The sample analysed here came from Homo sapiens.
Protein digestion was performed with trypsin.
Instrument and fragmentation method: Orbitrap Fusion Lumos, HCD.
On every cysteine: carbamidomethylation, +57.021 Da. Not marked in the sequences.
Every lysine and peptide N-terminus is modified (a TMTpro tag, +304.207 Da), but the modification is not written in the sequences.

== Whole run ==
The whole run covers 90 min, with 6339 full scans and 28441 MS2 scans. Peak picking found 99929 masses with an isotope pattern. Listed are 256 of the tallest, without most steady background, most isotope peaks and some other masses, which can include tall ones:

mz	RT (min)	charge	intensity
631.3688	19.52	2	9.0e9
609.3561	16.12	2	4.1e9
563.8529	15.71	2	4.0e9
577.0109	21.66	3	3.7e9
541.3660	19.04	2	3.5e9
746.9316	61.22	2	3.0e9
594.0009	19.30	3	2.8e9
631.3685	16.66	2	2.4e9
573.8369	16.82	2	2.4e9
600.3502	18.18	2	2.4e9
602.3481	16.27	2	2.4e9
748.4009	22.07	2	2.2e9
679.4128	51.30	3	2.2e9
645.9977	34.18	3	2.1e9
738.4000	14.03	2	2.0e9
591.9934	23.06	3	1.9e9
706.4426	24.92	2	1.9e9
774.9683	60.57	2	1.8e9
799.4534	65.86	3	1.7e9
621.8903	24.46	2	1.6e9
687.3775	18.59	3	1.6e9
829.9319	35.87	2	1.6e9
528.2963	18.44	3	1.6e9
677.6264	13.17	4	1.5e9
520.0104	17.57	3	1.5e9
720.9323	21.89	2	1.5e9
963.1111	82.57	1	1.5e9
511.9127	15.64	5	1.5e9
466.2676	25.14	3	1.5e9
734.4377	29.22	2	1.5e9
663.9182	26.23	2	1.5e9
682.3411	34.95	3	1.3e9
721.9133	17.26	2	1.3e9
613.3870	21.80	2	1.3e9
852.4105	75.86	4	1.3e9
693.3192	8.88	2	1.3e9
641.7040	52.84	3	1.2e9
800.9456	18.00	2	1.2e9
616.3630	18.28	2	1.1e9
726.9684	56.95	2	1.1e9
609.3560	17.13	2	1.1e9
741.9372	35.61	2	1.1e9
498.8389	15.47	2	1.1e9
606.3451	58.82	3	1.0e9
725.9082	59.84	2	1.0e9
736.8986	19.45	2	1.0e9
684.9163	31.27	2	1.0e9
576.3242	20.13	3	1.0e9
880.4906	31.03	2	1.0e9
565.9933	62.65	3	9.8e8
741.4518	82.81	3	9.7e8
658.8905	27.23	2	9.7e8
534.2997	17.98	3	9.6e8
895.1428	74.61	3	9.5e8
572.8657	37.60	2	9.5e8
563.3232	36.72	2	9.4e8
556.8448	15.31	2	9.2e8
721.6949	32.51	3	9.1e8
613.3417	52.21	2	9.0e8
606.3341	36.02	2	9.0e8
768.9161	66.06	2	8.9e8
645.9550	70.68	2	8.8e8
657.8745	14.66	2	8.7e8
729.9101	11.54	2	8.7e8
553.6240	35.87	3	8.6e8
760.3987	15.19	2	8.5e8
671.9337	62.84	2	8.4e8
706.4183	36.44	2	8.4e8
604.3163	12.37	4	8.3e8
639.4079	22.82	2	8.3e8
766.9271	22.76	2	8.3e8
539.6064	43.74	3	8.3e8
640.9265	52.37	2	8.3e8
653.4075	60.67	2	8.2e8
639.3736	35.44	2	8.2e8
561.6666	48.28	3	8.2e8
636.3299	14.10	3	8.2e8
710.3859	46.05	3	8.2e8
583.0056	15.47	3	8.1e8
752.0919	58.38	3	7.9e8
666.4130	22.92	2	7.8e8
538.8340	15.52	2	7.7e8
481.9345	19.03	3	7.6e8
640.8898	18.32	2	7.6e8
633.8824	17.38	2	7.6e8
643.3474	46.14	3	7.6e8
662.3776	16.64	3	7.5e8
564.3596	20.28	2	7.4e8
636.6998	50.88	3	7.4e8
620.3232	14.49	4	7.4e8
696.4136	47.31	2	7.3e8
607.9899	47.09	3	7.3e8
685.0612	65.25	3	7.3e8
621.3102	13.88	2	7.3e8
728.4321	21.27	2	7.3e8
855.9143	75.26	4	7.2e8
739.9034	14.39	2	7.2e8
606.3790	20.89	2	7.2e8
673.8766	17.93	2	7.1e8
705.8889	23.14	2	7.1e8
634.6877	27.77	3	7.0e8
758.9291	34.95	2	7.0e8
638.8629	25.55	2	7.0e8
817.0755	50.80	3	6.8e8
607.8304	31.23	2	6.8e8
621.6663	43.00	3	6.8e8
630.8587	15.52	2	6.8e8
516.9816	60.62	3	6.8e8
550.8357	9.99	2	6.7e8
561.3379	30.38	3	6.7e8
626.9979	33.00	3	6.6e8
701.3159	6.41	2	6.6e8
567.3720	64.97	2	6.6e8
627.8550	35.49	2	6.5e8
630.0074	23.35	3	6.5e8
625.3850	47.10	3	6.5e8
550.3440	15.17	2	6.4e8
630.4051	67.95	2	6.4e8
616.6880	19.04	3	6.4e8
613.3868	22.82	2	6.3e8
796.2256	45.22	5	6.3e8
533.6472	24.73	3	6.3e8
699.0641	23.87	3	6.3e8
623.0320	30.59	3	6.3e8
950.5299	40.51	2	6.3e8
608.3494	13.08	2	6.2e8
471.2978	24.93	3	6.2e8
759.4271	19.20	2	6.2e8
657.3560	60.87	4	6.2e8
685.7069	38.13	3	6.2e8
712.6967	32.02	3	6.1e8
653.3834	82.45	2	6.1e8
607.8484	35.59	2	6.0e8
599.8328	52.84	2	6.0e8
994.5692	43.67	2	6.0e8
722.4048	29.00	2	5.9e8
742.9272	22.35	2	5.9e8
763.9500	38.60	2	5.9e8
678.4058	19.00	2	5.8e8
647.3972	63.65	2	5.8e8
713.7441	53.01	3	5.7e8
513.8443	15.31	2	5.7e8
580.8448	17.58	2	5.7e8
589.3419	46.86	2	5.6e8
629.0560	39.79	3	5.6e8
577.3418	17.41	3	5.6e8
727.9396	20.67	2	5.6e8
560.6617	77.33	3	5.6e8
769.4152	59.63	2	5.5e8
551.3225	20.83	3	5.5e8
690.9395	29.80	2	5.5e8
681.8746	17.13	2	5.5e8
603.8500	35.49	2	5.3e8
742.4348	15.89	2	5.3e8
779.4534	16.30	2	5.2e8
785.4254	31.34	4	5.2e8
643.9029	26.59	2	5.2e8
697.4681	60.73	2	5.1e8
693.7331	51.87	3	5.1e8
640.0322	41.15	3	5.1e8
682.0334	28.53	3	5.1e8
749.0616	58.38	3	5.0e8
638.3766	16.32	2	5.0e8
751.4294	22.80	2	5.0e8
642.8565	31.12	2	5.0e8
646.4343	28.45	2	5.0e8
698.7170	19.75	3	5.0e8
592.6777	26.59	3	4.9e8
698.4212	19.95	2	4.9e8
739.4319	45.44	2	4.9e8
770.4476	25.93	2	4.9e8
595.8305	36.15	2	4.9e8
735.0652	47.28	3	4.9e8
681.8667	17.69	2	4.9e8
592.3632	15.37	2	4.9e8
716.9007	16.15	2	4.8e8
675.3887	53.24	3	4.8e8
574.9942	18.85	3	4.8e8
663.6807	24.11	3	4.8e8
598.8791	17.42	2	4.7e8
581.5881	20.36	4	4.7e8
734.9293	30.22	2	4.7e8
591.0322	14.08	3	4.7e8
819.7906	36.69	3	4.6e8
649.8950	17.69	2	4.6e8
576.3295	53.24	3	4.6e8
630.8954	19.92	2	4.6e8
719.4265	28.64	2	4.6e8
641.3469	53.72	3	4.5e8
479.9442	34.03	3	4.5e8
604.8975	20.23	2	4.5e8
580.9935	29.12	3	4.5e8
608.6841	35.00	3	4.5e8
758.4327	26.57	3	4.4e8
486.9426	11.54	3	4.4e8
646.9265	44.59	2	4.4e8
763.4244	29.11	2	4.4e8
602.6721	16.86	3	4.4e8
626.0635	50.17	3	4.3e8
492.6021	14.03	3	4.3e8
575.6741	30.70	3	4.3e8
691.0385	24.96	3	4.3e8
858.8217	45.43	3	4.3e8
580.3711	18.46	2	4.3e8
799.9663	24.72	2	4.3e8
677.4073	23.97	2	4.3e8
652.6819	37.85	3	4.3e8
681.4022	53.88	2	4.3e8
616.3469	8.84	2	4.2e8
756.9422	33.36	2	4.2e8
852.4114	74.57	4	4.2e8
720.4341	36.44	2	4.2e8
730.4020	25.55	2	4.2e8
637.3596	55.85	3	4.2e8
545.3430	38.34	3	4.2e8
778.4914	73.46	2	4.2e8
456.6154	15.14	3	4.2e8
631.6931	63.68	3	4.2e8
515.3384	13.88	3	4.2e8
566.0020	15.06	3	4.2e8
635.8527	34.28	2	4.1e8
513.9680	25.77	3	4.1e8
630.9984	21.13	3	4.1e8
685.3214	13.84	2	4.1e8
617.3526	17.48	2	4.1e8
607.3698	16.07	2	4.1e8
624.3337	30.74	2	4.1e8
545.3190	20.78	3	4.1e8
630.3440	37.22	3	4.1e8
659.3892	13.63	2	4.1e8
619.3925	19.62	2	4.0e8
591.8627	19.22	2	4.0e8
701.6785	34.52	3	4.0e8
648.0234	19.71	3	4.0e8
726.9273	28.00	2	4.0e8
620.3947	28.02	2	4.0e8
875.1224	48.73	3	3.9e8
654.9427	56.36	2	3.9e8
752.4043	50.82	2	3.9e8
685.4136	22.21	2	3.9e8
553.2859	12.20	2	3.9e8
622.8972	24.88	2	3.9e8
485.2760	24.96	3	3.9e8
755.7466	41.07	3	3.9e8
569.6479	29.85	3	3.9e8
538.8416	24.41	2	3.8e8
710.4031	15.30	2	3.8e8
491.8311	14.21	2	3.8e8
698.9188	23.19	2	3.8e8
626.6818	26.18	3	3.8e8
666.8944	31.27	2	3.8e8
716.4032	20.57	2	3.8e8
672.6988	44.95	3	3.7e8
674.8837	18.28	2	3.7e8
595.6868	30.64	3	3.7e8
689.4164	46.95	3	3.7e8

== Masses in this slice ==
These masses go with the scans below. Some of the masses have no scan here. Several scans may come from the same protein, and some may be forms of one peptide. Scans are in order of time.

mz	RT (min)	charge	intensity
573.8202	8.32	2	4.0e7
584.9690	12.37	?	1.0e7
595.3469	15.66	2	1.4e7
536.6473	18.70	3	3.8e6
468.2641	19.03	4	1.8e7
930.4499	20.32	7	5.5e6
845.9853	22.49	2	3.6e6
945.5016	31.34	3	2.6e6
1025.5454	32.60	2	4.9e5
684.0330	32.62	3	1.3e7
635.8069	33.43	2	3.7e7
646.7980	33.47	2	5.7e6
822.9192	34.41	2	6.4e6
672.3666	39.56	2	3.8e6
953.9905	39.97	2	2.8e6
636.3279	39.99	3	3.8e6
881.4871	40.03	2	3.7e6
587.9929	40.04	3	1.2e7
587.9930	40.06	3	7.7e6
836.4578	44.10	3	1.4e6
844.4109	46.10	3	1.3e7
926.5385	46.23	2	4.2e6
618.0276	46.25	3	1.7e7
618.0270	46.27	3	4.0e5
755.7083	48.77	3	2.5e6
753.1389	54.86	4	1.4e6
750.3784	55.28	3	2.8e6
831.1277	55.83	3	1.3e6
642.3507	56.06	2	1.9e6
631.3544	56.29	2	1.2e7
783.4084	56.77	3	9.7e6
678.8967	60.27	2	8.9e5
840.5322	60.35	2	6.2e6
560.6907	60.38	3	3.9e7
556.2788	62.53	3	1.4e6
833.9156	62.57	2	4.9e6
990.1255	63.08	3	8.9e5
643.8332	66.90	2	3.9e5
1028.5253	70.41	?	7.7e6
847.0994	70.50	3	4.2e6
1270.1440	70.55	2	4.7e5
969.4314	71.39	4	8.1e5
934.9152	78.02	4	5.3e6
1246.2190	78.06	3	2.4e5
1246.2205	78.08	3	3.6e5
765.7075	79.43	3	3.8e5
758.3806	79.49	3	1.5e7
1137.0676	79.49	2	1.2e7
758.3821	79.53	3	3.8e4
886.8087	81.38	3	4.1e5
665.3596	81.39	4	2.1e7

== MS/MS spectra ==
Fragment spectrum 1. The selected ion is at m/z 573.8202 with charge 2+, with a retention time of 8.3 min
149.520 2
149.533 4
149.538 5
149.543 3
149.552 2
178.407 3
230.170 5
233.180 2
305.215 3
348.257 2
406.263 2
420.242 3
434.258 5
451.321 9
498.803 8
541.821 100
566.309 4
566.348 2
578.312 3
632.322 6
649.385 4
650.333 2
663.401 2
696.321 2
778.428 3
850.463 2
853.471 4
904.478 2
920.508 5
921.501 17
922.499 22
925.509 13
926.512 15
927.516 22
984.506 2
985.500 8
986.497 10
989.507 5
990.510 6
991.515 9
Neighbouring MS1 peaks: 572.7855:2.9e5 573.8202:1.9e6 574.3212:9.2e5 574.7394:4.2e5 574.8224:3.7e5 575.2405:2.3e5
Peak annotations: -
Sequence: unassigned

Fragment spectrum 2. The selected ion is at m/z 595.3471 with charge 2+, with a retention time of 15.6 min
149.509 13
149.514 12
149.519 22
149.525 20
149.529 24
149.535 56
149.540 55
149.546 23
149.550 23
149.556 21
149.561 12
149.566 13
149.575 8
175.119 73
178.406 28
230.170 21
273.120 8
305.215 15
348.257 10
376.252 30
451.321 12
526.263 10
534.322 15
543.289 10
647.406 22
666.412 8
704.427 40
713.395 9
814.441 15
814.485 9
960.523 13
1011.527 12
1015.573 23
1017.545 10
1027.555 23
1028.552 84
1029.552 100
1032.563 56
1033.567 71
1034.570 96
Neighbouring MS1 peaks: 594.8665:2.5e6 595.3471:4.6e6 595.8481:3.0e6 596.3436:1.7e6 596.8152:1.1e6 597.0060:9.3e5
Peak annotations: y1 at 175.119, y5 at 543.289, y7 at 713.395, y8 at 814.441, b1 at 376.252, b3 at 534.322, b4 at 647.406, b5 at 704.427, b8 at 1015.573, y2-NH3 at 273.120, y5-NH3 at 526.263, a1 at 348.257, whole tag at 305.215
Sequence: ATGLGPVDR
Confidence: 99%
Protein: Phosphoribosylformylglycinamidine synthase (PFAS, O15067)

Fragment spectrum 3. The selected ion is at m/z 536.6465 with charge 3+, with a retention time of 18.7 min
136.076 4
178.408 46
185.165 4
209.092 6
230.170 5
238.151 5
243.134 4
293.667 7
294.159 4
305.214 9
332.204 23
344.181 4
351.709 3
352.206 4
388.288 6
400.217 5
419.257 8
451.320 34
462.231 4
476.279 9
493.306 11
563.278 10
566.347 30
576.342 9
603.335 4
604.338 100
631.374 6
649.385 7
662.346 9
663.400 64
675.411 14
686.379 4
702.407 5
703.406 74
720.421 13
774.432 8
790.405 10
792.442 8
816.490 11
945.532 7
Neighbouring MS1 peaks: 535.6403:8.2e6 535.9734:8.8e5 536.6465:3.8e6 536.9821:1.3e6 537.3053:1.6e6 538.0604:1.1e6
Peak annotations: y1 at 451.320, y2 at 566.347, y3 at 663.400, y3²⁺ at 332.204, y4 at 792.442, b1 at 419.257, b2 at 476.279, b3 at 604.338, b4 at 703.406, b5 at 816.490, b6 at 945.532, y4-H2O at 774.432, b4-NH3 at 686.379, a3 at 576.342, a4 at 675.411, internal IE at 243.134, whole tag at 305.214
Sequence: NGQVIEPDK
Confidence: 99%
Protein: Zinc finger CCCH domain-containing protein 7A (ZC3H7A, Q8IWR0)

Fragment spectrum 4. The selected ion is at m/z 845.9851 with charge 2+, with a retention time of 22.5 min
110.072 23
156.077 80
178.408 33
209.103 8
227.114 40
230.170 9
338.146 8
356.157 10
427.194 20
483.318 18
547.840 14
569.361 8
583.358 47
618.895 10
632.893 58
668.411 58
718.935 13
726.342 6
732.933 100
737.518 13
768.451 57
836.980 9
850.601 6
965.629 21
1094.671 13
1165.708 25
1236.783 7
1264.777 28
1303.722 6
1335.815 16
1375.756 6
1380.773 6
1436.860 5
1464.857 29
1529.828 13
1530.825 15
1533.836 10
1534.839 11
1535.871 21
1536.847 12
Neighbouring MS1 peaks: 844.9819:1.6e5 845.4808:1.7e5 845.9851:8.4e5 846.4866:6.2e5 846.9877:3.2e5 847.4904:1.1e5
Peak annotations: y1 at 156.077, y2 at 227.114, y3 at 356.157, y4 at 427.194, y7 at 726.342, b1 at 737.518, b2 at 850.601, b3 at 965.629, b4 at 1094.671, b5 at 1165.708, b5²⁺ at 583.358, b6 at 1264.777, b6²⁺ at 632.893, b7 at 1335.815, b7²⁺ at 668.411, b8 at 1464.857, b8²⁺ at 732.933, b9²⁺ at 768.451, y2-H2O at 209.103, y3-H2O at 338.146, a6 at 1236.783, a8 at 1436.860, prec-H2O²⁺ at 836.980, imm(H) at 110.072
Sequence: KLDEAVAEAH
Confidence: 99%
Protein: Adenosylhomocysteinase (AHCY, P23526)

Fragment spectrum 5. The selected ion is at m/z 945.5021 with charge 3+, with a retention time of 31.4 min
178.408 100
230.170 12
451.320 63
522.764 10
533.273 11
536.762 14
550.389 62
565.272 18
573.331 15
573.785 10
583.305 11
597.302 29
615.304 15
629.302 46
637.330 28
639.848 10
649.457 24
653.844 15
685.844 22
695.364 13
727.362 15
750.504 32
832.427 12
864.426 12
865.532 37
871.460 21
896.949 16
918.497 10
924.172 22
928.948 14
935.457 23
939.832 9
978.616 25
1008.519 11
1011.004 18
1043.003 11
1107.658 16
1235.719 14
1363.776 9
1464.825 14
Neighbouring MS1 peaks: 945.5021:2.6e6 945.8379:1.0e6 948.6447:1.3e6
Peak annotations: y1 at 451.320, y2 at 550.389, y3 at 649.457, y4 at 750.504, y5 at 865.532, y6 at 978.616, y7 at 1107.658, y8 at 1235.719, y9 at 1363.776, y10 at 1464.825, b4 at 637.330, b7 at 935.457, b8²⁺ at 536.762, b9²⁺ at 565.272, b10²⁺ at 629.302, b11²⁺ at 685.844, b14²⁺ at 864.426, b15²⁺ at 928.948, b17²⁺ at 1043.003, b4-CH4SO at 573.331, b7-CH4SO at 871.460, b8-CH4SO at 1008.519, b12-H2O²⁺ at 727.362, prec-CH4SO³⁺ at 924.172, prec-NH3³⁺ at 939.832
Sequence: GAGM[Oxidation]P[Oxidation]GQHGQITQQELDTVVK
Confidence: 70%
Protein: Protein ERGIC-53 (LMAN1, P49257), if the peptide is right

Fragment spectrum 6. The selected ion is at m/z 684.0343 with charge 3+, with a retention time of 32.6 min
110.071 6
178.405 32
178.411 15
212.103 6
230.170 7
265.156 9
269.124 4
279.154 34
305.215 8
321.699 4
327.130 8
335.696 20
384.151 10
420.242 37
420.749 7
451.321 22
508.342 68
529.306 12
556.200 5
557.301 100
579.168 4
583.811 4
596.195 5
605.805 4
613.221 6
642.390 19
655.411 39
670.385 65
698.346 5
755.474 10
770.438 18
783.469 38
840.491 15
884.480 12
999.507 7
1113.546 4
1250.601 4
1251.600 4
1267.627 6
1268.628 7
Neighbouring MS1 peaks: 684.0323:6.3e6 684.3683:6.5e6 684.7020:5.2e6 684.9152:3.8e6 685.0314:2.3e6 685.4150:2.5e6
Peak annotations: y1 at 451.321, y2 at 508.342, y3 at 655.411, y4 at 770.438, y5 at 884.480, y6 at 999.507, y7 at 1113.546, y8²⁺ at 605.805, y9 at 1267.627, b1 at 420.242, b2 at 557.301, b2²⁺ at 279.154, b3 at 670.385, b3²⁺ at 335.696, b4 at 783.469, b5 at 840.491, b5²⁺ at 420.749, b8²⁺ at 583.811, b10²⁺ at 698.346, y9-NH3 at 1250.601, a2 at 529.306, a3 at 642.390, a4 at 755.474, internal PN at 212.103, internal GPN at 269.124, internal PND at 327.130, internal GPND at 384.151, internal PNDND at 556.200, imm(H) at 110.071, whole tag at 305.215, y9-NH3 13C at 1251.600, y9 13C at 1268.628
Sequence: DHLIGPNDNDFGK
Confidence: 99%
Protein: Zinc finger CCCH domain-containing protein 7A (ZC3H7A, Q8IWR0)

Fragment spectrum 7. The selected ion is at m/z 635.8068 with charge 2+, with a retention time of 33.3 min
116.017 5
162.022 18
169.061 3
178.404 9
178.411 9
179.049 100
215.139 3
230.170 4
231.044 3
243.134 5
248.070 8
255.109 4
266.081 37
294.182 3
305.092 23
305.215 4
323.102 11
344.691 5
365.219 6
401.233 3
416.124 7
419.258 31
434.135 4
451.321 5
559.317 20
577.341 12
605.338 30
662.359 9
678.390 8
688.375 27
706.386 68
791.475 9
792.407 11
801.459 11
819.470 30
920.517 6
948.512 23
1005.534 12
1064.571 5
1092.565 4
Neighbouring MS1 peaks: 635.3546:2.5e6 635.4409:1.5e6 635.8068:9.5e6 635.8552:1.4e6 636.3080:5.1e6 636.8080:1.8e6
Peak annotations: y1 at 179.049, y2 at 266.081, y3 at 323.102, b1 at 419.258, b2 at 605.338, b3 at 706.386, b4 at 819.470, b5 at 948.512, b6 at 1005.534, b7 at 1092.565, y2-H2O at 248.070, y3-H2O at 305.092, y4-H2O at 434.135, b3-H2O at 688.375, b4-H2O at 801.459, a2 at 577.341, a3 at 678.390, a4 at 791.475, a5 at 920.517, a7 at 1064.571, internal TL at 215.139, internal LE at 243.134, whole tag at 305.215
Sequence: NWTLEGSC
Confidence: 99%
Protein: Phosphoribosylformylglycinamidine synthase (PFAS, O15067)

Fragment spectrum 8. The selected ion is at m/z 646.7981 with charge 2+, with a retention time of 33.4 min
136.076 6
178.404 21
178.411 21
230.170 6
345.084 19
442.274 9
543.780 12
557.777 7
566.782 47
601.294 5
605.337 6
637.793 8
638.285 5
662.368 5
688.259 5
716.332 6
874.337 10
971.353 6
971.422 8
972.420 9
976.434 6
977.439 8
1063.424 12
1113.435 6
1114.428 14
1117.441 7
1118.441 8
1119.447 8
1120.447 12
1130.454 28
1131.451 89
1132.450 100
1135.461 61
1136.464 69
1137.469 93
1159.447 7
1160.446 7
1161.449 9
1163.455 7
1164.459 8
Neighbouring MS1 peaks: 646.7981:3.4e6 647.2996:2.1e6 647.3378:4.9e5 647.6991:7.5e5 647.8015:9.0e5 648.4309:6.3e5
Peak annotations: -
Sequence: no reliable match

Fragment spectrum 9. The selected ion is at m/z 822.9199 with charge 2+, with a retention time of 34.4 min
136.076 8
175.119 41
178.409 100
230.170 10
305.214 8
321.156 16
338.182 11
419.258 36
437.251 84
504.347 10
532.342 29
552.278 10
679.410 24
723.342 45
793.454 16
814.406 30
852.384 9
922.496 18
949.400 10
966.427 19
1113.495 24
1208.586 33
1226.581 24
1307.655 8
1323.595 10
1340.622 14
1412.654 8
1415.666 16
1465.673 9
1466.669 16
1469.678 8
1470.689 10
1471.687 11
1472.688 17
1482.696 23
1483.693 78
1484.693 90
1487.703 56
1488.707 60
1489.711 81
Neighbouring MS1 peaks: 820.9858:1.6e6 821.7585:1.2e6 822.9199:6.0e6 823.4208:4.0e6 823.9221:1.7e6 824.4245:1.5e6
Peak annotations: y1 at 175.119, y2 at 338.182, y3 at 437.251, y4 at 552.278, y6 at 723.342, y7 at 852.384, y8 at 966.427, y9 at 1113.495, y10 at 1226.581, b1 at 419.258, b2 at 532.342, b3 at 679.410, b4 at 793.454, b5 at 922.496, b8 at 1208.586, b9 at 1307.655, y2-NH3 at 321.156, y8-NH3 at 949.400, a2 at 504.347, prec-NH3²⁺ at 814.406, imm(Y) at 136.076, whole tag at 305.214
Sequence: NLFNEGNDVYR
Confidence: 99%
Protein: Zinc finger CCCH domain-containing protein 7A (ZC3H7A, Q8IWR0)

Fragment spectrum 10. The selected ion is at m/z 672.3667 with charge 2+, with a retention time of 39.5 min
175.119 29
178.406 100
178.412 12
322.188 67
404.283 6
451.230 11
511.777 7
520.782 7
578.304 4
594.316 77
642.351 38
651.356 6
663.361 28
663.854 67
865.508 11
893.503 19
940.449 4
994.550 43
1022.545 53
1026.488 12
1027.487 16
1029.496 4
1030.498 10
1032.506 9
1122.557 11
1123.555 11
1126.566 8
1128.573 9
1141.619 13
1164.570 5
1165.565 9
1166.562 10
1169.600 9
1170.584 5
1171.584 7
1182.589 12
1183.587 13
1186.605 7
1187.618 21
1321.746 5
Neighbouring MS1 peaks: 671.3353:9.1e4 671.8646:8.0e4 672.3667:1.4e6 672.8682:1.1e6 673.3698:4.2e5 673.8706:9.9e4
Peak annotations: y1 at 175.119, y2 at 322.188, y3 at 451.230, y8 at 940.449, b1 at 404.283, b6 at 893.503, b7 at 1022.545, a6 at 865.508, a7 at 994.550, prec-H2O²⁺ at 663.361, prec-NH3²⁺ at 663.854
Sequence: VAPLGEEFR, carrying a sodium ion in place of a proton (+21.982 Da) at an undetermined site
Confidence: 90%
Protein: Apolipoprotein A-I (APOA1, P15497, Bos taurus), a common contaminant

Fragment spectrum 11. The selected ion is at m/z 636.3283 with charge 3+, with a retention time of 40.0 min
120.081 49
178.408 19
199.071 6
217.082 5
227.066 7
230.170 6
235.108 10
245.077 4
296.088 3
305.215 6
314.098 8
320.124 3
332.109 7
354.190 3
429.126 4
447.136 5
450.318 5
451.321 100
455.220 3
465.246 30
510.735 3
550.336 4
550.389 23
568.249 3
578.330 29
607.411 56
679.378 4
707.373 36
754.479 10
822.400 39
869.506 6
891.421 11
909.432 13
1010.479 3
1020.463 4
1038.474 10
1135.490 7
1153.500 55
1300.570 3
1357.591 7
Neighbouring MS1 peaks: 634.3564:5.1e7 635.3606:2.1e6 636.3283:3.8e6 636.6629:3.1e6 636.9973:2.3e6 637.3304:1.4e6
Peak annotations: y1 at 451.321, y2 at 550.389, y3 at 607.411, y4 at 754.479, y5 at 869.506, b1 at 465.246, b2 at 578.330, b3 at 707.373, b4 at 822.400, b5 at 909.432, b6 at 1038.474, b7 at 1153.500, b8 at 1300.570, b9 at 1357.591, b5-H2O at 891.421, b6-H2O at 1020.463, b7-H2O at 1135.490, a2 at 550.336, a3 at 679.378, a6 at 1010.479, internal SE-H2O at 199.071, internal SE at 217.082, internal ED-H2O at 227.066, internal ED at 245.077, internal EDS-H2O at 314.098, internal DFG at 320.124, internal EDS at 332.109, internal DSED at 447.136, imm(F) at 120.081, whole tag at 305.215
Sequence: CLEDSEDFGVK
Confidence: 99%
Protein: Ankyrin repeat domain-containing protein 10 (ANKRD10, Q9NXR5)

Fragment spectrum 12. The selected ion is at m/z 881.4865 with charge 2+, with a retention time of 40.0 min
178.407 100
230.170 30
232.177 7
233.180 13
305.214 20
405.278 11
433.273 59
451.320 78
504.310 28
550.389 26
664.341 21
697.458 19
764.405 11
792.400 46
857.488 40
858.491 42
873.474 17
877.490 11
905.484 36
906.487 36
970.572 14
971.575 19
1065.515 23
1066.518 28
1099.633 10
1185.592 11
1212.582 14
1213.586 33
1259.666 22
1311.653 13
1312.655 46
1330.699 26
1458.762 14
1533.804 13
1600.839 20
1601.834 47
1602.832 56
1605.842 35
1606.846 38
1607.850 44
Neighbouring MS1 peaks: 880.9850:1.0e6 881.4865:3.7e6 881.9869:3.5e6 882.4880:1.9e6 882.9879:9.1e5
Peak annotations: y1 at 451.320, y2 at 550.389, y3 at 697.458, y4 at 857.488, y5 at 970.572, b1 at 433.273, b2 at 504.310, b3 at 664.341, b4 at 792.400, b5 at 905.484, b6 at 1065.515, b7 at 1212.582, b8 at 1311.653, a1 at 405.278, a4 at 764.405, a5 at 877.490, whole tag at 305.214, y4 13C at 858.491, b5 13C at 906.487, b6 13C at 1066.518
Sequence: QACQICFVK
Confidence: 99%
Protein: Zinc finger CCCH domain-containing protein 7A (ZC3H7A, Q8IWR0)

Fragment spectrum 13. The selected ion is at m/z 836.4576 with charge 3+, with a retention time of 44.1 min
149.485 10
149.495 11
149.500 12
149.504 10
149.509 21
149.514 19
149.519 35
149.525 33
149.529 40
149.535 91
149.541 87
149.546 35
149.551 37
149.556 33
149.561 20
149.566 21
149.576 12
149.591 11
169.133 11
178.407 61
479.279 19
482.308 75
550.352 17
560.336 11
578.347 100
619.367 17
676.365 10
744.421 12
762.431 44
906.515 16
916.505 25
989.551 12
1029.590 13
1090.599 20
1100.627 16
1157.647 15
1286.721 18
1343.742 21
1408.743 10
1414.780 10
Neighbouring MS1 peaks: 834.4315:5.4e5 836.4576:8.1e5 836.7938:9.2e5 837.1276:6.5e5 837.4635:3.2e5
Peak annotations: y4 at 482.308, y5 at 619.367, y8 at 906.515, b2 at 479.279, b3 at 578.347, b5 at 762.431, b7 at 916.505, b8 at 1029.590, b9 at 1100.627, b10 at 1157.647, y9-CH4SO at 989.551, y10-CH4SO at 1090.599, y12-CH4SO at 1286.721, y13-CH4SO at 1343.742, y14-CH4SO at 1414.780, b3-H2O at 560.336, b5-H2O at 744.421, a3 at 550.352
Sequence: SSVPSPGLAGPVTM[Oxidation]TSVHPPIR
Confidence: 90%
Protein: Transcription intermediary factor 1-alpha (TRIM24, O15164)

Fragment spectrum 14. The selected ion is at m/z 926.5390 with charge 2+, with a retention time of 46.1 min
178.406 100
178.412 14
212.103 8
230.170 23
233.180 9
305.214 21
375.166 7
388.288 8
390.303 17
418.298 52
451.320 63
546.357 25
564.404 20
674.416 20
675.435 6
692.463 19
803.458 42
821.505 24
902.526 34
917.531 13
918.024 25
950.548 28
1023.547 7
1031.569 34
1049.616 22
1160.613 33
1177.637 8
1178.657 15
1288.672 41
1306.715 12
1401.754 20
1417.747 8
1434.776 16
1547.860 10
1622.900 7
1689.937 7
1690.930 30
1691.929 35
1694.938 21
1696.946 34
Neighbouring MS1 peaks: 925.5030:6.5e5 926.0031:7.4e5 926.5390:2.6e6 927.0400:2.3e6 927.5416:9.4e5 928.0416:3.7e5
Peak annotations: y1 at 451.320, y2 at 564.404, y3 at 692.463, y4 at 821.505, y5 at 950.548, y6 at 1049.616, y7 at 1178.657, y8 at 1306.715, y9 at 1434.776, b1 at 418.298, b2 at 546.357, b3 at 674.416, b4 at 803.458, b5 at 902.526, b6 at 1031.569, b7 at 1160.613, b8 at 1288.672, b9 at 1401.754, y3-NH3 at 675.435, y9-NH3 at 1417.747, a1 at 390.303, prec-H2O²⁺ at 917.531, prec-NH3²⁺ at 918.024, whole tag at 305.214
Sequence: LQQEVEEQLK
Confidence: 99%
Protein: HAUS augmin-like complex subunit 4 (HAUS4, Q9H6D7)

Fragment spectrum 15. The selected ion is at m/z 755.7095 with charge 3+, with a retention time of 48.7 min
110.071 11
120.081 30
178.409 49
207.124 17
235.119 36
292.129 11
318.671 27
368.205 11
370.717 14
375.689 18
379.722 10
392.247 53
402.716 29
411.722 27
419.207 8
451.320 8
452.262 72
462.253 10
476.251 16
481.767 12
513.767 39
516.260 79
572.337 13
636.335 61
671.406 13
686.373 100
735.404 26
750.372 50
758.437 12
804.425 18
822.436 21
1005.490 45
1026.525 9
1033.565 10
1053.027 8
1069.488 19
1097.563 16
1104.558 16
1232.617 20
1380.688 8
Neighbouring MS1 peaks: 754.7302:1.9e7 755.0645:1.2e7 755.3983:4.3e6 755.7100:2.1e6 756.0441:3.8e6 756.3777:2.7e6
Peak annotations: y3 at 419.207, y4 at 516.260, y6 at 750.372, y6²⁺ at 375.689, y9 at 1069.488, b1 at 392.247, b3 at 636.335, b4 at 735.404, b5 at 822.436, b7 at 1026.525, b8 at 1097.563, y4-CH4SO at 452.262, y6-CH4SO at 686.373, y9-CH4SO at 1005.490, y10-CH4SO at 1104.558, y12-CH4SO at 1232.617, b3-CH4SO at 572.337, b4-CH4SO at 671.406, b5-CH4SO at 758.437, b5-H2O at 804.425, b8-CH4SO at 1033.565, internal SFG at 292.129, imm(H) at 110.071, imm(F) at 120.081
Sequence: SPM[Oxidation]VSFGAVGFDPHPPM[Oxidation]R
Confidence: 99%
Protein: Transducin-like enhancer protein 3 (TLE3, Q04726)

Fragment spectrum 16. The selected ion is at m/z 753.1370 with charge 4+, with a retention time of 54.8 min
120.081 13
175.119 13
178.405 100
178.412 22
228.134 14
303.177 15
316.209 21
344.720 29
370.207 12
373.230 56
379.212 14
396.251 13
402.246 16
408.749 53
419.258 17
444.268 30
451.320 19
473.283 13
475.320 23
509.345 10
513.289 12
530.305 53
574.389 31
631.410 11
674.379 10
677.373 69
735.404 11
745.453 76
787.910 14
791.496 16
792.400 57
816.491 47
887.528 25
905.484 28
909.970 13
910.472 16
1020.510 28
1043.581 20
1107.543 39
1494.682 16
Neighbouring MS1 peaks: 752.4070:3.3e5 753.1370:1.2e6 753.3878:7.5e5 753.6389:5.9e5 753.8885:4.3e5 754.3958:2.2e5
Peak annotations: y1 at 175.119, y2 at 303.177, y3 at 402.246, y4 at 473.283, y5 at 530.305, y6 at 677.373, y7 at 792.400, y8 at 905.484, y9 at 1020.510, y10 at 1107.543, y14 at 1494.682, b2 at 475.320, b3 at 574.389, b4 at 631.410, b6 at 745.453, b7 at 816.491, b8 at 887.528, b10-H2O at 1043.581, internal VQ at 228.134, imm(F) at 120.081
Sequence: IGVGGGAASSVQVQGDNTSDLDFGAVQR
Confidence: 99%
Protein: Phosphoribosylformylglycinamidine synthase (PFAS, O15067)

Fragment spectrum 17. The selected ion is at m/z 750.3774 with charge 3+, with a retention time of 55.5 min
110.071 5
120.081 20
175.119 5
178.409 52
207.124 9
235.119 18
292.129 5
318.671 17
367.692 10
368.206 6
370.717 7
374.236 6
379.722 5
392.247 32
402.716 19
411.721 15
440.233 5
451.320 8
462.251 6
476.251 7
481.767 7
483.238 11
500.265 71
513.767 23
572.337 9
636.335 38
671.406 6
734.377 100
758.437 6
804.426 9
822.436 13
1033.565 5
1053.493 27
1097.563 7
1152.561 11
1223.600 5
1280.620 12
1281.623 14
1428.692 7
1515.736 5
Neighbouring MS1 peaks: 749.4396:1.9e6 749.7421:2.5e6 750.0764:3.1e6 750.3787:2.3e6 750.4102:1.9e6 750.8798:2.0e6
Compared with scan 15, the neutral mass is about 16.00 Da lighter. The peaks in common include that scan's b1, b3, b5 and b8. Moved by the same mass, divided by the ion's charge: that scan's y4 to 500.265, y6 to 734.377, y6²⁺ to 367.692, y9 to 1053.493.
Peak annotations: y1 at 175.119, y4 at 500.265, y6 at 734.377, y6²⁺ at 367.692, y9 at 1053.493, y10 at 1152.561, y11 at 1223.600, y12 at 1280.620, b1 at 392.247, b3 at 636.335, b5 at 822.436, b8 at 1097.563, b12 at 1515.736, y4-NH3 at 483.238, b3-CH4SO at 572.337, b4-CH4SO at 671.406, b5-CH4SO at 758.437, b5-H2O at 804.426, b8-CH4SO at 1033.565, internal PH-CO at 207.124, internal PH at 235.119, internal SFG at 292.129, imm(H) at 110.071, imm(F) at 120.081, y12 13C at 1281.623
Sequence: SPM[Oxidation]VSFGAVGFDPHPPMR
Confidence: 99%
Protein: Transducin-like enhancer protein 3 (TLE3, Q04726)

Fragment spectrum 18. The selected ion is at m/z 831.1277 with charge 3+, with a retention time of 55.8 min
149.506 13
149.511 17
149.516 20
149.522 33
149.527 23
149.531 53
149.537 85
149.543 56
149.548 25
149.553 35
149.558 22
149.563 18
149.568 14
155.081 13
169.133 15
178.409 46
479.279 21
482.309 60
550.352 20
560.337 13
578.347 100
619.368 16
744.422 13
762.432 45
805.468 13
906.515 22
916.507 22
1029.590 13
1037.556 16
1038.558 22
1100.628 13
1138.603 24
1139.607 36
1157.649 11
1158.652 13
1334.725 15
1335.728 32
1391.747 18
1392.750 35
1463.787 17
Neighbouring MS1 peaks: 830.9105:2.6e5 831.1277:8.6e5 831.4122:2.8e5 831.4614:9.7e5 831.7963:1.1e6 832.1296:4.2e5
Against scan 13, the neutral mass is about 15.99 Da lighter. Recurring here: scan 13's b5, b7, b8, b9, b10, y4, y5 and y8.
Peak annotations: y4 at 482.309, y5 at 619.368, y7 at 805.468, y8 at 906.515, y9 at 1037.556, y10 at 1138.603, y12 at 1334.725, y13 at 1391.747, b2 at 479.279, b3 at 578.347, b5 at 762.432, b7 at 916.507, b8 at 1029.590, b9 at 1100.628, b10 at 1157.649, b3-H2O at 560.337, b5-H2O at 744.422, a3 at 550.352, internal PG at 155.081, b10 13C at 1158.652
Sequence: SSVPSPGLAGPVTMTSVHPPIR
Confidence: 99%
Protein: Transcription intermediary factor 1-alpha (TRIM24, O15164)

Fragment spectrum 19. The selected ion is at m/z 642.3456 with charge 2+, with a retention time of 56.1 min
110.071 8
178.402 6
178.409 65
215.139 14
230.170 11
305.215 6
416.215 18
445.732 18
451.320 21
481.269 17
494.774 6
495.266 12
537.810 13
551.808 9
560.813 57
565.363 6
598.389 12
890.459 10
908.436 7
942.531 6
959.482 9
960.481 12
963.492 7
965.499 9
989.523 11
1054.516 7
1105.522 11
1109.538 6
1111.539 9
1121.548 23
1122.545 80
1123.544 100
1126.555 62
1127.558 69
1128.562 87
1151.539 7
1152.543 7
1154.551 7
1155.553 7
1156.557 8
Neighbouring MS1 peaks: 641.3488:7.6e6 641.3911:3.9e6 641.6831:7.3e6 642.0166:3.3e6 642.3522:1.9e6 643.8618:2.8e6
Peak annotations: y7 at 908.436, b5 at 890.459, b6 at 989.523, whole tag at 305.215
Sequence: ATVYEVIY, carrying a sodium ion in place of a proton (+21.982 Da) at an undetermined site
Confidence: 40%
Protein: Transducin-like enhancer protein 3 (TLE3, Q04726) (or a close relative), if the peptide is right

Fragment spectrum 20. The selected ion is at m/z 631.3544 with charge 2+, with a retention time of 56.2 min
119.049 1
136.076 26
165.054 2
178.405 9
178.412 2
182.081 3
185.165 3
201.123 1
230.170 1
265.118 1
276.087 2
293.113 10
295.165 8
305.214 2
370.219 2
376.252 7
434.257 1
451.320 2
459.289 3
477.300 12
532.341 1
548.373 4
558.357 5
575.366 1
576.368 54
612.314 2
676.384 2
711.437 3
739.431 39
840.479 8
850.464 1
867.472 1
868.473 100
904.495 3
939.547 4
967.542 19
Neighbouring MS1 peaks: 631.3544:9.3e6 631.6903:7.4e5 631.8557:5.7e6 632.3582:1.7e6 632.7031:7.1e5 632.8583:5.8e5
Peak annotations: y1 at 182.081, y2 at 295.165, b1 at 376.252, b2 at 477.300, b3 at 576.368, b4 at 739.431, b5 at 868.473, b6 at 967.542, b2-H2O at 459.289, b3-H2O at 558.357, b5-H2O at 850.464, a3 at 548.373, a4 at 711.437, a5 at 840.479, a6 at 939.547, internal TV at 201.123, internal YE-CO at 265.118, internal YE at 293.113, imm(Y) at 136.076, whole tag at 305.214
Sequence: ATVYEVIY
Confidence: 99%
Protein: Transducin-like enhancer protein 3 (TLE3, Q04726) (or a close relative)

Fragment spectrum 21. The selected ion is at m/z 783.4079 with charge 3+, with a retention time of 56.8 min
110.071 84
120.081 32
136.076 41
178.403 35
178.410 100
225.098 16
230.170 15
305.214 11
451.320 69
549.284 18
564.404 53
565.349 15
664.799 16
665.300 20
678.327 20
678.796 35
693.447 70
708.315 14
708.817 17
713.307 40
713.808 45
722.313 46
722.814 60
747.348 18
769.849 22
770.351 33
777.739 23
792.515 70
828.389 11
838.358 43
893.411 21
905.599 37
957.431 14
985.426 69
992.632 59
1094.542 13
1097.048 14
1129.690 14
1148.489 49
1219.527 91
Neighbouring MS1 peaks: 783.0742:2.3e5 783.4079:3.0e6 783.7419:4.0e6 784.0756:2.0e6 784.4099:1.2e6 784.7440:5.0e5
Peak annotations: y1 at 451.320, y2 at 564.404, y3 at 693.447, y4 at 792.515, y5 at 905.599, y6 at 992.632, y7 at 1129.690, y7²⁺ at 565.349, b2 at 549.284, b3 at 678.327, b4 at 838.358, b5 at 985.426, b6 at 1148.489, b7 at 1219.527, b8²⁺ at 678.796, b9²⁺ at 722.313, b11²⁺ at 828.389, b9-H2O²⁺ at 713.307, b10-H2O²⁺ at 769.849, a5 at 957.431, prec-NH3³⁺ at 777.739, internal HS at 225.098, imm(H) at 110.071, imm(F) at 120.081, imm(Y) at 136.076, whole tag at 305.214, b9-H2O²⁺ 13C at 713.808, b9²⁺ 13C at 722.814, b10-H2O²⁺ 13C at 770.351
Sequence: EDECFYAHSLVELK
Confidence: 99%
Protein: Zinc finger CCCH domain-containing protein 7A (ZC3H7A, Q8IWR0)

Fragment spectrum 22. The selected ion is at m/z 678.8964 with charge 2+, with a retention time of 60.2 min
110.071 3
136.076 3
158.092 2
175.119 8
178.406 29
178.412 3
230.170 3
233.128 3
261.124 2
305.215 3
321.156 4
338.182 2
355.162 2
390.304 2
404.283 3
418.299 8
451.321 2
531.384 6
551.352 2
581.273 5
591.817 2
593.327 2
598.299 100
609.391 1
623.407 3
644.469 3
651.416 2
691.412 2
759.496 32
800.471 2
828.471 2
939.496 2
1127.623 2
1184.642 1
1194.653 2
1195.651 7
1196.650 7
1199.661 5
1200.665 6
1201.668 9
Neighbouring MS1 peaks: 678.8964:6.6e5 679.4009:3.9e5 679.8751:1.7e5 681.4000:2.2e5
Peak annotations: y1 at 175.119, y2 at 338.182, y4 at 598.299, y7 at 939.496, b1 at 418.299, b2 at 531.384, b3 at 644.469, b4 at 759.496, y1-NH3 at 158.092, y2-NH3 at 321.156, y4-NH3 at 581.273, a1 at 390.304, internal PY-CO at 233.128, internal PY at 261.124, imm(Y) at 136.076, whole tag at 305.215
Sequence: LLLDPYYR
Confidence: 50%
Not ruled out: ILLDPYYR 50%
Protein: Phosphatidylinositol-3,5-bisphosphate 3-phosphatase MTMR3 (MTMR3, Q13615) (or a close relative)

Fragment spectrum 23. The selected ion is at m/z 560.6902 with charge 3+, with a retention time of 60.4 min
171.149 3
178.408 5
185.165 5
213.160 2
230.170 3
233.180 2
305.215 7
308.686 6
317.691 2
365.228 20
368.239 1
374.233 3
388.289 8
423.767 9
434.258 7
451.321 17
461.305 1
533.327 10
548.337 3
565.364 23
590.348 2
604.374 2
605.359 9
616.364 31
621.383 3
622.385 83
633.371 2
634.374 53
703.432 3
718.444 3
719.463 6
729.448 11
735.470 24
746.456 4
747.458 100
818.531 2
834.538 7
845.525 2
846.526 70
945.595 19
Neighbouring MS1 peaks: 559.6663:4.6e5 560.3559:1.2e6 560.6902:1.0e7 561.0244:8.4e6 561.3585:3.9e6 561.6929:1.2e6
Peak annotations: y1 at 451.321, y2 at 565.364, y3 at 622.385, y4 at 735.470, y4²⁺ at 368.239, y5 at 834.538, b1 at 434.258, b2 at 533.327, b3 at 634.374, b4 at 747.458, b5 at 846.526, b6 at 945.595, y2-NH3 at 548.337, y3-H2O at 604.374, y3-NH3 at 605.359, y4-NH3 at 718.444, b3-H2O at 616.364, b4-H2O at 729.448, a4 at 719.463, a5 at 818.531, internal IV-CO at 185.165, internal IV at 213.160, whole tag at 305.215
Sequence: EVTIVVLGNK
Confidence: 99%
Protein: NF-kappa-B inhibitor-interacting Ras-like protein 2 (NKIRAS2, Q9NYR9)

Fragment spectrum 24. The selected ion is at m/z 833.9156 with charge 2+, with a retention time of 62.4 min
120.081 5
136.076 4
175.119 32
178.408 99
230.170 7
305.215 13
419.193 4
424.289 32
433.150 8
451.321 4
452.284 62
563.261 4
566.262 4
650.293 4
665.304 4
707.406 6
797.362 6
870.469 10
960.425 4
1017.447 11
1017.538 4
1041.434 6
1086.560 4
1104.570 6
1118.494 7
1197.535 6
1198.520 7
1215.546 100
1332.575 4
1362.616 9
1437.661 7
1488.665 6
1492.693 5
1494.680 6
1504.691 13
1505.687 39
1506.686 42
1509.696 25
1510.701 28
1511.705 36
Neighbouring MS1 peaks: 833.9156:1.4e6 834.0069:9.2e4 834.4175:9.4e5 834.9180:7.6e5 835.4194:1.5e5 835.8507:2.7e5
Peak annotations: y1 at 175.119, y4 at 563.261, y5 at 650.293, y6 at 797.362, y7 at 960.425, y8 at 1017.447, y9 at 1118.494, y10 at 1215.546, b1 at 452.284, b4 at 707.406, b5 at 870.469, b6 at 1017.538, b7 at 1104.570, y3-NH3 at 433.150, y10-H2O at 1197.535, y10-NH3 at 1198.520, b7-H2O at 1086.560, a1 at 424.289, internal PTGY at 419.193, internal PTGYF at 566.262, imm(F) at 120.081, imm(Y) at 136.076, whole tag at 305.215
Sequence: FPTGYFSICDR
Confidence: 99%
Protein: Zinc finger CCCH domain-containing protein 7A (ZC3H7A, Q8IWR0)

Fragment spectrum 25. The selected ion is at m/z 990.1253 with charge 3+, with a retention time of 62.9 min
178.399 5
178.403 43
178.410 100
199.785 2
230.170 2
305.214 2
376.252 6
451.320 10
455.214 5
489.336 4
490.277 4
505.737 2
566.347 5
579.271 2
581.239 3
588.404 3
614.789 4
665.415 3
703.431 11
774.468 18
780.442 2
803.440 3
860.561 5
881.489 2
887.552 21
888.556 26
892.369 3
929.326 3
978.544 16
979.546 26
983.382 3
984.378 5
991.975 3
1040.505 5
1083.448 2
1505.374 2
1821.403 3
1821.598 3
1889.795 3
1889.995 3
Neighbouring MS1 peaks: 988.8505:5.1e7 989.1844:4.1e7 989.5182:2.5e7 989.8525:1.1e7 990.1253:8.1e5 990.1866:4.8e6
Peak annotations: y6 at 803.440, b5²⁺ at 455.214, b6²⁺ at 505.737, b7²⁺ at 579.271, b8²⁺ at 614.789, whole tag at 305.214
Sequence: YSGHCTFAYCQEEIDVWTLER
Confidence: 85%
Protein: Zinc finger CCCH domain-containing protein 7A (ZC3H7A, Q8IWR0)

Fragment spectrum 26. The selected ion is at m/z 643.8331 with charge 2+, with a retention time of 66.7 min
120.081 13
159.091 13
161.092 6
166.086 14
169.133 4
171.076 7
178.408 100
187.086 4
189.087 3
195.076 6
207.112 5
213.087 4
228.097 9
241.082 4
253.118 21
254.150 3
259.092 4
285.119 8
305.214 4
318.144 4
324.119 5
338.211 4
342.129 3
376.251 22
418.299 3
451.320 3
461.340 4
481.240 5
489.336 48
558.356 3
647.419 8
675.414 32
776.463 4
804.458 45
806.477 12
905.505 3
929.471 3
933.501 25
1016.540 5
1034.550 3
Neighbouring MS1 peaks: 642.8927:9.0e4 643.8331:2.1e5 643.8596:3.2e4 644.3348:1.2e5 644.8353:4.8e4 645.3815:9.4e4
Peak annotations: y1 at 166.086, y2 at 253.118, b1 at 376.251, b2 at 489.336, b3 at 675.414, b4 at 804.458, b5 at 933.501, b6 at 1034.550, b6-H2O at 1016.540, a2 at 461.340, a3 at 647.419, a4 at 776.463, a5 at 905.505, internal TS-CO at 161.092, internal TS-H2O at 171.076, internal TS at 189.087, internal EE-H2O at 241.082, internal EE at 259.092, imm(F) at 120.081, imm(W) at 159.091, whole tag at 305.214
Sequence: ALWEETSF
Confidence: 99%
Protein: Phosphoribosylformylglycinamidine synthase (PFAS, O15067)

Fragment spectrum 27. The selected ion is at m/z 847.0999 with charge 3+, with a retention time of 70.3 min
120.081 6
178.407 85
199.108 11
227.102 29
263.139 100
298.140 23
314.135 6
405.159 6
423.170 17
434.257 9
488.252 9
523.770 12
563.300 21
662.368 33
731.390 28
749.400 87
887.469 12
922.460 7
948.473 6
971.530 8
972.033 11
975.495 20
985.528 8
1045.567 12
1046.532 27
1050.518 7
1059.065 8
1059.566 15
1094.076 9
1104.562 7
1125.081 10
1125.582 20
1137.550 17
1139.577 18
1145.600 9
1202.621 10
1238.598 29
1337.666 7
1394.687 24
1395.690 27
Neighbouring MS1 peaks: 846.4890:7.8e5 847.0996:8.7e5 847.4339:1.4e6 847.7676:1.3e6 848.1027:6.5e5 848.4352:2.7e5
Peak annotations: y2 at 263.139, y3 at 423.170, y7 at 922.460, y8 at 1050.518, y9 at 1137.550, y10 at 1238.598, y11 at 1337.666, y12 at 1394.687, b1 at 434.257, b2 at 563.300, b3 at 662.368, b4 at 749.400, b6 at 975.495, b7 at 1046.532, b8 at 1145.600, b9 at 1202.621, b14²⁺ at 887.469, b16²⁺ at 985.528, b17²⁺ at 1059.065, y3-H2O at 405.159, b4-H2O at 731.390, internal PE-CO at 199.108, internal PE at 227.102, internal PEA at 298.140, internal SPE at 314.135, imm(F) at 120.081, b17²⁺ 13C at 1059.566, y12 13C at 1395.690
Sequence: EEVSPEAVGVTSQRPVFCPF
Confidence: 99%
Protein: Transcription intermediary factor 1-alpha (TRIM24, O15164)

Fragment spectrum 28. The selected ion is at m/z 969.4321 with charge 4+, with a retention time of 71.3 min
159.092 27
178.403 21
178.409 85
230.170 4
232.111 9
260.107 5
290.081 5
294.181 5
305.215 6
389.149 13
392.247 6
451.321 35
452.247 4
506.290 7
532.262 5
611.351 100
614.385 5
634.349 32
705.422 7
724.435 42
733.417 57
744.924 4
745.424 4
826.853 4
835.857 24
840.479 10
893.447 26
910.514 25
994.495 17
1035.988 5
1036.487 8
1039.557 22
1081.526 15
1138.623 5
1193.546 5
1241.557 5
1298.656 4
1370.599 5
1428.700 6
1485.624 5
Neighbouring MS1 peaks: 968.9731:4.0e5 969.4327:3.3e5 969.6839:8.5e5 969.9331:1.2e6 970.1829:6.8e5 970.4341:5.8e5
Peak annotations: y1 at 451.321, y2 at 611.351, y3 at 724.435, y4 at 910.514, y5 at 1039.557, y6 at 1138.623, y7 at 1298.656, b1 at 392.247, b2 at 506.290, b3 at 634.349, b4 at 733.417, b5 at 893.447, b6 at 994.495, b7 at 1081.526, b8 at 1241.557, b9 at 1370.599, b10 at 1485.624, a4 at 705.422, internal VC-CO at 232.111, internal VC at 260.107, internal CE at 290.081, internal CVE at 389.149, imm(W) at 159.092, whole tag at 305.215
Sequence: SNQVCTSCEDNAEANGFCVECVEWLCK
Confidence: 99%
Protein: Transcription intermediary factor 1-alpha (TRIM24, O15164)

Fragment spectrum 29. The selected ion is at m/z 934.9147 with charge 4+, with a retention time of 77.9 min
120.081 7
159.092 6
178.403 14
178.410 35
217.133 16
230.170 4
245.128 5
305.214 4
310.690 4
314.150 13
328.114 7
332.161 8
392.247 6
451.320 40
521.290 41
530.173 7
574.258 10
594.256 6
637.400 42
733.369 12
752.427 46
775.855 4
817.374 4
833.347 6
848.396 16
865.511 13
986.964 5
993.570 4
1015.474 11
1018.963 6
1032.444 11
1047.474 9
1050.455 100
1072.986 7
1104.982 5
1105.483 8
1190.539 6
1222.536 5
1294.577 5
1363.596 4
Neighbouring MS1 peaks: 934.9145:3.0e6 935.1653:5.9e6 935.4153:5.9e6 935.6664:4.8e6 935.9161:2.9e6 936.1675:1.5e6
Peak annotations: y1 at 451.320, y2 at 637.400, y3 at 752.427, y4 at 865.511, y5 at 993.570, y14²⁺ at 1018.963, y15²⁺ at 1047.474, y16²⁺ at 1104.982, b1 at 392.247, b2 at 521.290, b4 at 733.369, b5 at 848.396, b7 at 1050.455, b9 at 1294.577, y2-NH3²⁺ at 310.690, y14-CH4SO²⁺ at 986.964, y15-CH4SO²⁺ at 1015.474, y16-CH4SO²⁺ at 1072.986, b7-H2O at 1032.444, b10-H2O at 1363.596, internal PF-CO at 217.133, internal PF at 245.128, internal PFS-H2O at 314.150, internal PDD at 328.114, internal PFS at 332.161, internal PDDSD at 530.173, internal PFSFD at 594.256, imm(F) at 120.081, imm(W) at 159.092, whole tag at 305.214, y16²⁺ 13C at 1105.483
Sequence: SEPDDSDPFSFDGPEIM[Oxidation]GCTGCQIDWK plus a sodium ion in place of a proton (+21.982 Da), site not determined
Confidence: 85%
Protein: Nucleosome assembly protein 1-like 1 (NAP1L1, P55209)

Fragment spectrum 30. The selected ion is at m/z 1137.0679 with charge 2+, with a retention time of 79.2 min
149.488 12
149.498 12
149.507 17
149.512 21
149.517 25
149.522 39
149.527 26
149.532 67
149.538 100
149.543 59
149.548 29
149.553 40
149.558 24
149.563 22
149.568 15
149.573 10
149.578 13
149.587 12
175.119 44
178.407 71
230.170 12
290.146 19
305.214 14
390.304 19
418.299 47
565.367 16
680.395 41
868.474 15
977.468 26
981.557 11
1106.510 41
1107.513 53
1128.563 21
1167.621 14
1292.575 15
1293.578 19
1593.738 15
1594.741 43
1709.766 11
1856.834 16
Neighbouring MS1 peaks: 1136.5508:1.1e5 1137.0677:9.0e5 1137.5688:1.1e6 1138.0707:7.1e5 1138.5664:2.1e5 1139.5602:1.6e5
Peak annotations: y1 at 175.119, y2 at 290.146, y8 at 977.468, y9 at 1106.510, y11 at 1292.575, y14 at 1593.738, b1 at 418.299, b2 at 565.367, b3 at 680.395, b5 at 868.474, b6 at 981.557, b8 at 1167.621, a1 at 390.304, prec-NH3²⁺ at 1128.563, whole tag at 305.214, y9 13C at 1107.513, y11 13C at 1293.578
Sequence: LFDSTIADEGTWTLEDR
Confidence: 99%
Protein: NudC domain-containing protein 2 (NUDCD2, Q8WVJ2)

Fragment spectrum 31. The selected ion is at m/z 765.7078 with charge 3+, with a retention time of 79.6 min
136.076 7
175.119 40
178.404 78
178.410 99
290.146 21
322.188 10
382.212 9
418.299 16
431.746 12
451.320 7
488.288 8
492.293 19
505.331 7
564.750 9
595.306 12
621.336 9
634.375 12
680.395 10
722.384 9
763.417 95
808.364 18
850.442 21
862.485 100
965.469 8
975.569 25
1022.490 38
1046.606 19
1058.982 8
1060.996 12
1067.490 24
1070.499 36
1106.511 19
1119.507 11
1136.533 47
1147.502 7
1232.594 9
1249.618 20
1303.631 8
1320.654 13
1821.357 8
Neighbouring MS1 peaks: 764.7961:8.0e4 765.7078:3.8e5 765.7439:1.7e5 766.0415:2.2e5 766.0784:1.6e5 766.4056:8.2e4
Peak annotations: y1 at 175.119, y2 at 290.146, y9 at 1106.511, y14²⁺ at 808.364, b1 at 418.299, b3 at 680.395
Sequence: LFDSTIADEGTWTLEDR with a sodium ion in place of a proton (+21.982 Da) (unlocalised)
Confidence: 40%
Protein: NudC domain-containing protein 2 (NUDCD2, Q8WVJ2), if the peptide is right

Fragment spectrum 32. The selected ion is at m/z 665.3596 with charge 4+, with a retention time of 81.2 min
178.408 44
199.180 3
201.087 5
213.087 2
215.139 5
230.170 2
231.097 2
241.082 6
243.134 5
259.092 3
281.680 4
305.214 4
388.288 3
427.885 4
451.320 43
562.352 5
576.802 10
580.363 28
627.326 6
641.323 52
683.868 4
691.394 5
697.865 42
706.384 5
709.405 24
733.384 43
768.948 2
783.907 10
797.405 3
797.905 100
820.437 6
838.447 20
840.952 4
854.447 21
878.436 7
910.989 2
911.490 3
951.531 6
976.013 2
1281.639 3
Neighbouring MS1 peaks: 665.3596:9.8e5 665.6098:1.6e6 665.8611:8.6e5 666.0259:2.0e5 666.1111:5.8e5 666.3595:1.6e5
Peak annotations: y1 at 451.320, y2 at 580.363, y3 at 709.405, y4 at 838.447, y5 at 951.531, b7²⁺ at 576.802, b8 at 1281.639, b8²⁺ at 641.323, b9²⁺ at 697.865, b10²⁺ at 733.384, b11²⁺ at 797.905, b12²⁺ at 854.447, b13²⁺ at 910.989, y2-H2O at 562.352, y2-H2O²⁺ at 281.680, y3-H2O at 691.394, y4-H2O at 820.437, internal AE at 201.087, internal ET-H2O at 213.087, internal EL-CO at 215.139, internal ET at 231.097, internal EE-H2O at 241.082, internal EL at 243.134, internal EE at 259.092, whole tag at 305.214, b13²⁺ 13C at 911.490
Sequence: RFEETGQELAELLEEEK
Confidence: 99%
Protein: ADP-ribosylation factor-like protein 3 (ARL3, P36405)

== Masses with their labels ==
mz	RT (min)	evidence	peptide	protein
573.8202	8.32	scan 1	unassigned	-
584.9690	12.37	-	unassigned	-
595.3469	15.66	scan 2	ATGLGPVDR	PFAS
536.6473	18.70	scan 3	NGQVIEPDK	ZC3H7A
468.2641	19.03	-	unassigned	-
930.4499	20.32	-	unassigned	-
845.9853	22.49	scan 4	KLDEAVAEAH	AHCY
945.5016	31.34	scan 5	GAGM[Oxidation]P[Oxidation]GQHGQITQQELDTVVK (uncertain)	LMAN1, if the peptide is right
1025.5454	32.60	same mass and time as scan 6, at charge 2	DHLIGPNDNDFGK	ZC3H7A
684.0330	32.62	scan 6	DHLIGPNDNDFGK	ZC3H7A
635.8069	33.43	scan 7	NWTLEGSC	PFAS
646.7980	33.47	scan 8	unassigned	-
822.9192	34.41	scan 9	NLFNEGNDVYR	ZC3H7A
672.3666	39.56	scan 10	VAPLGEEFR with a sodium ion in place of a proton (+21.982 Da) (unlocalised)	APOA1 of Bos taurus, a contaminant
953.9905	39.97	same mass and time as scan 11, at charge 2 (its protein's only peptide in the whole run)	CLEDSEDFGVK	ANKRD10 (rests on one peptide)
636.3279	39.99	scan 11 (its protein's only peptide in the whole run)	CLEDSEDFGVK	ANKRD10 (rests on one peptide)
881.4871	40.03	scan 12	QACQICFVK	ZC3H7A
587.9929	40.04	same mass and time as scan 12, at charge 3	QACQICFVK	ZC3H7A
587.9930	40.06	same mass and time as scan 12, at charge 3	QACQICFVK	ZC3H7A
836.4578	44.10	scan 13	SSVPSPGLAGPVTM[Oxidation]TSVHPPIR	TRIM24
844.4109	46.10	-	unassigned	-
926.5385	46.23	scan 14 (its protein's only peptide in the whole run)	LQQEVEEQLK	HAUS4 (rests on one peptide)
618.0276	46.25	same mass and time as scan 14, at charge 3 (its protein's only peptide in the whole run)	LQQEVEEQLK	HAUS4 (rests on one peptide)
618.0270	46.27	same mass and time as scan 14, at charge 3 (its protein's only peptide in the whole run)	LQQEVEEQLK	HAUS4 (rests on one peptide)
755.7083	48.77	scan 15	SPM[Oxidation]VSFGAVGFDPHPPM[Oxidation]R	TLE3
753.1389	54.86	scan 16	IGVGGGAASSVQVQGDNTSDLDFGAVQR	PFAS
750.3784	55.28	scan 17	SPM[Oxidation]VSFGAVGFDPHPPMR	TLE3
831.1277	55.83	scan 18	SSVPSPGLAGPVTMTSVHPPIR	TRIM24
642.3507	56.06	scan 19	ATVYEVIY + a sodium ion in place of a proton (+21.982 Da) (site open) (only a guess)	TLE3 (or a close relative), if the peptide is right
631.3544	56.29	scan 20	ATVYEVIY	TLE3 (or a close relative)
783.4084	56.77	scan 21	EDECFYAHSLVELK	ZC3H7A
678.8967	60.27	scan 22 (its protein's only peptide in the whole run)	LLLDPYYR (I or L uncertain)	MTMR3 (or a close relative) (rests on one peptide)
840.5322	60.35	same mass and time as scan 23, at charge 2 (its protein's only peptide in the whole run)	EVTIVVLGNK	NKIRAS2 (rests on one peptide)
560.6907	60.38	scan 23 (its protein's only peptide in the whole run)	EVTIVVLGNK	NKIRAS2 (rests on one peptide)
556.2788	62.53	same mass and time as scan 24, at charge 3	FPTGYFSICDR	ZC3H7A
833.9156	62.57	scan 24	FPTGYFSICDR	ZC3H7A
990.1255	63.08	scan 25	YSGHCTFAYCQEEIDVWTLER	ZC3H7A
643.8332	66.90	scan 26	ALWEETSF	PFAS
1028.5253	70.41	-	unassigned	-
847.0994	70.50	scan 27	EEVSPEAVGVTSQRPVFCPF	TRIM24
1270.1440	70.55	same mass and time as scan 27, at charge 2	EEVSPEAVGVTSQRPVFCPF	TRIM24
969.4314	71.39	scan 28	SNQVCTSCEDNAEANGFCVECVEWLCK	TRIM24
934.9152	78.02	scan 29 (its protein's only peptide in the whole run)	SEPDDSDPFSFDGPEIM[Oxidation]GCTGCQIDWK plus a sodium ion in place of a proton (+21.982 Da), site not determined	NAP1L1 (rests on one peptide)
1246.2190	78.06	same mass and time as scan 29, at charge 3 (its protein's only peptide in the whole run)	SEPDDSDPFSFDGPEIM[Oxidation]GCTGCQIDWK + a sodium ion in place of a proton (+21.982 Da) (site open)	NAP1L1 (rests on one peptide)
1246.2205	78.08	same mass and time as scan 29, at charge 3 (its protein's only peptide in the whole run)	SEPDDSDPFSFDGPEIM[Oxidation]GCTGCQIDWK + a sodium ion in place of a proton (+21.982 Da) (site open)	NAP1L1 (rests on one peptide)
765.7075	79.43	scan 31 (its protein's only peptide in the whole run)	LFDSTIADEGTWTLEDR with a sodium ion in place of a proton (+21.982 Da); the site is not settled (only a guess)	NUDCD2, if the peptide is right (rests on one peptide)
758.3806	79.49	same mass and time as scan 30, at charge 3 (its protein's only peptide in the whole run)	LFDSTIADEGTWTLEDR	NUDCD2 (rests on one peptide)
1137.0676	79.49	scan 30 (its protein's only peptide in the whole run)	LFDSTIADEGTWTLEDR	NUDCD2 (rests on one peptide)
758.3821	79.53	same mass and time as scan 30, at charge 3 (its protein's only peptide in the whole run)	LFDSTIADEGTWTLEDR	NUDCD2 (rests on one peptide)
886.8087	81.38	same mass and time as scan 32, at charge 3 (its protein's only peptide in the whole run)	RFEETGQELAELLEEEK	ARL3 (rests on one peptide)
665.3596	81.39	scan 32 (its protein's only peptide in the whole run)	RFEETGQELAELLEEEK	ARL3 (rests on one peptide)

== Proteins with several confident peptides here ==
- Scans 2, 7, 16 and 26: 4 peptides of Phosphoribosylformylglycinamidine synthase (PFAS, O15067). These scans cover residues 110-118, 459-486, 1009-1016 and 1331-1338 of its 1338 residues.
- Scans 3, 6, 9, 12, 21, 24 and 25: 7 peptides of Zinc finger CCCH domain-containing protein 7A (ZC3H7A, Q8IWR0). These scans cover residues 45-55, 444-452, 517-537, 646-659, 718-726, 899-909 and 950-962 of its 971 residues.
- Scans 13, 18, 27 and 28: 3 peptides of Transcription intermediary factor 1-alpha (TRIM24, O15164). These scans cover residues 159-185, 206-225 and 663-684 of its 1050 residues.
- Scans 15, 17 and 20: 2 peptides of Transducin-like enhancer protein 3 (TLE3, Q04726). These scans cover residues 413-430 and 765-772 of its 772 residues. 1 of the peptides could also come from a close relative. Scan 19 may belong here too.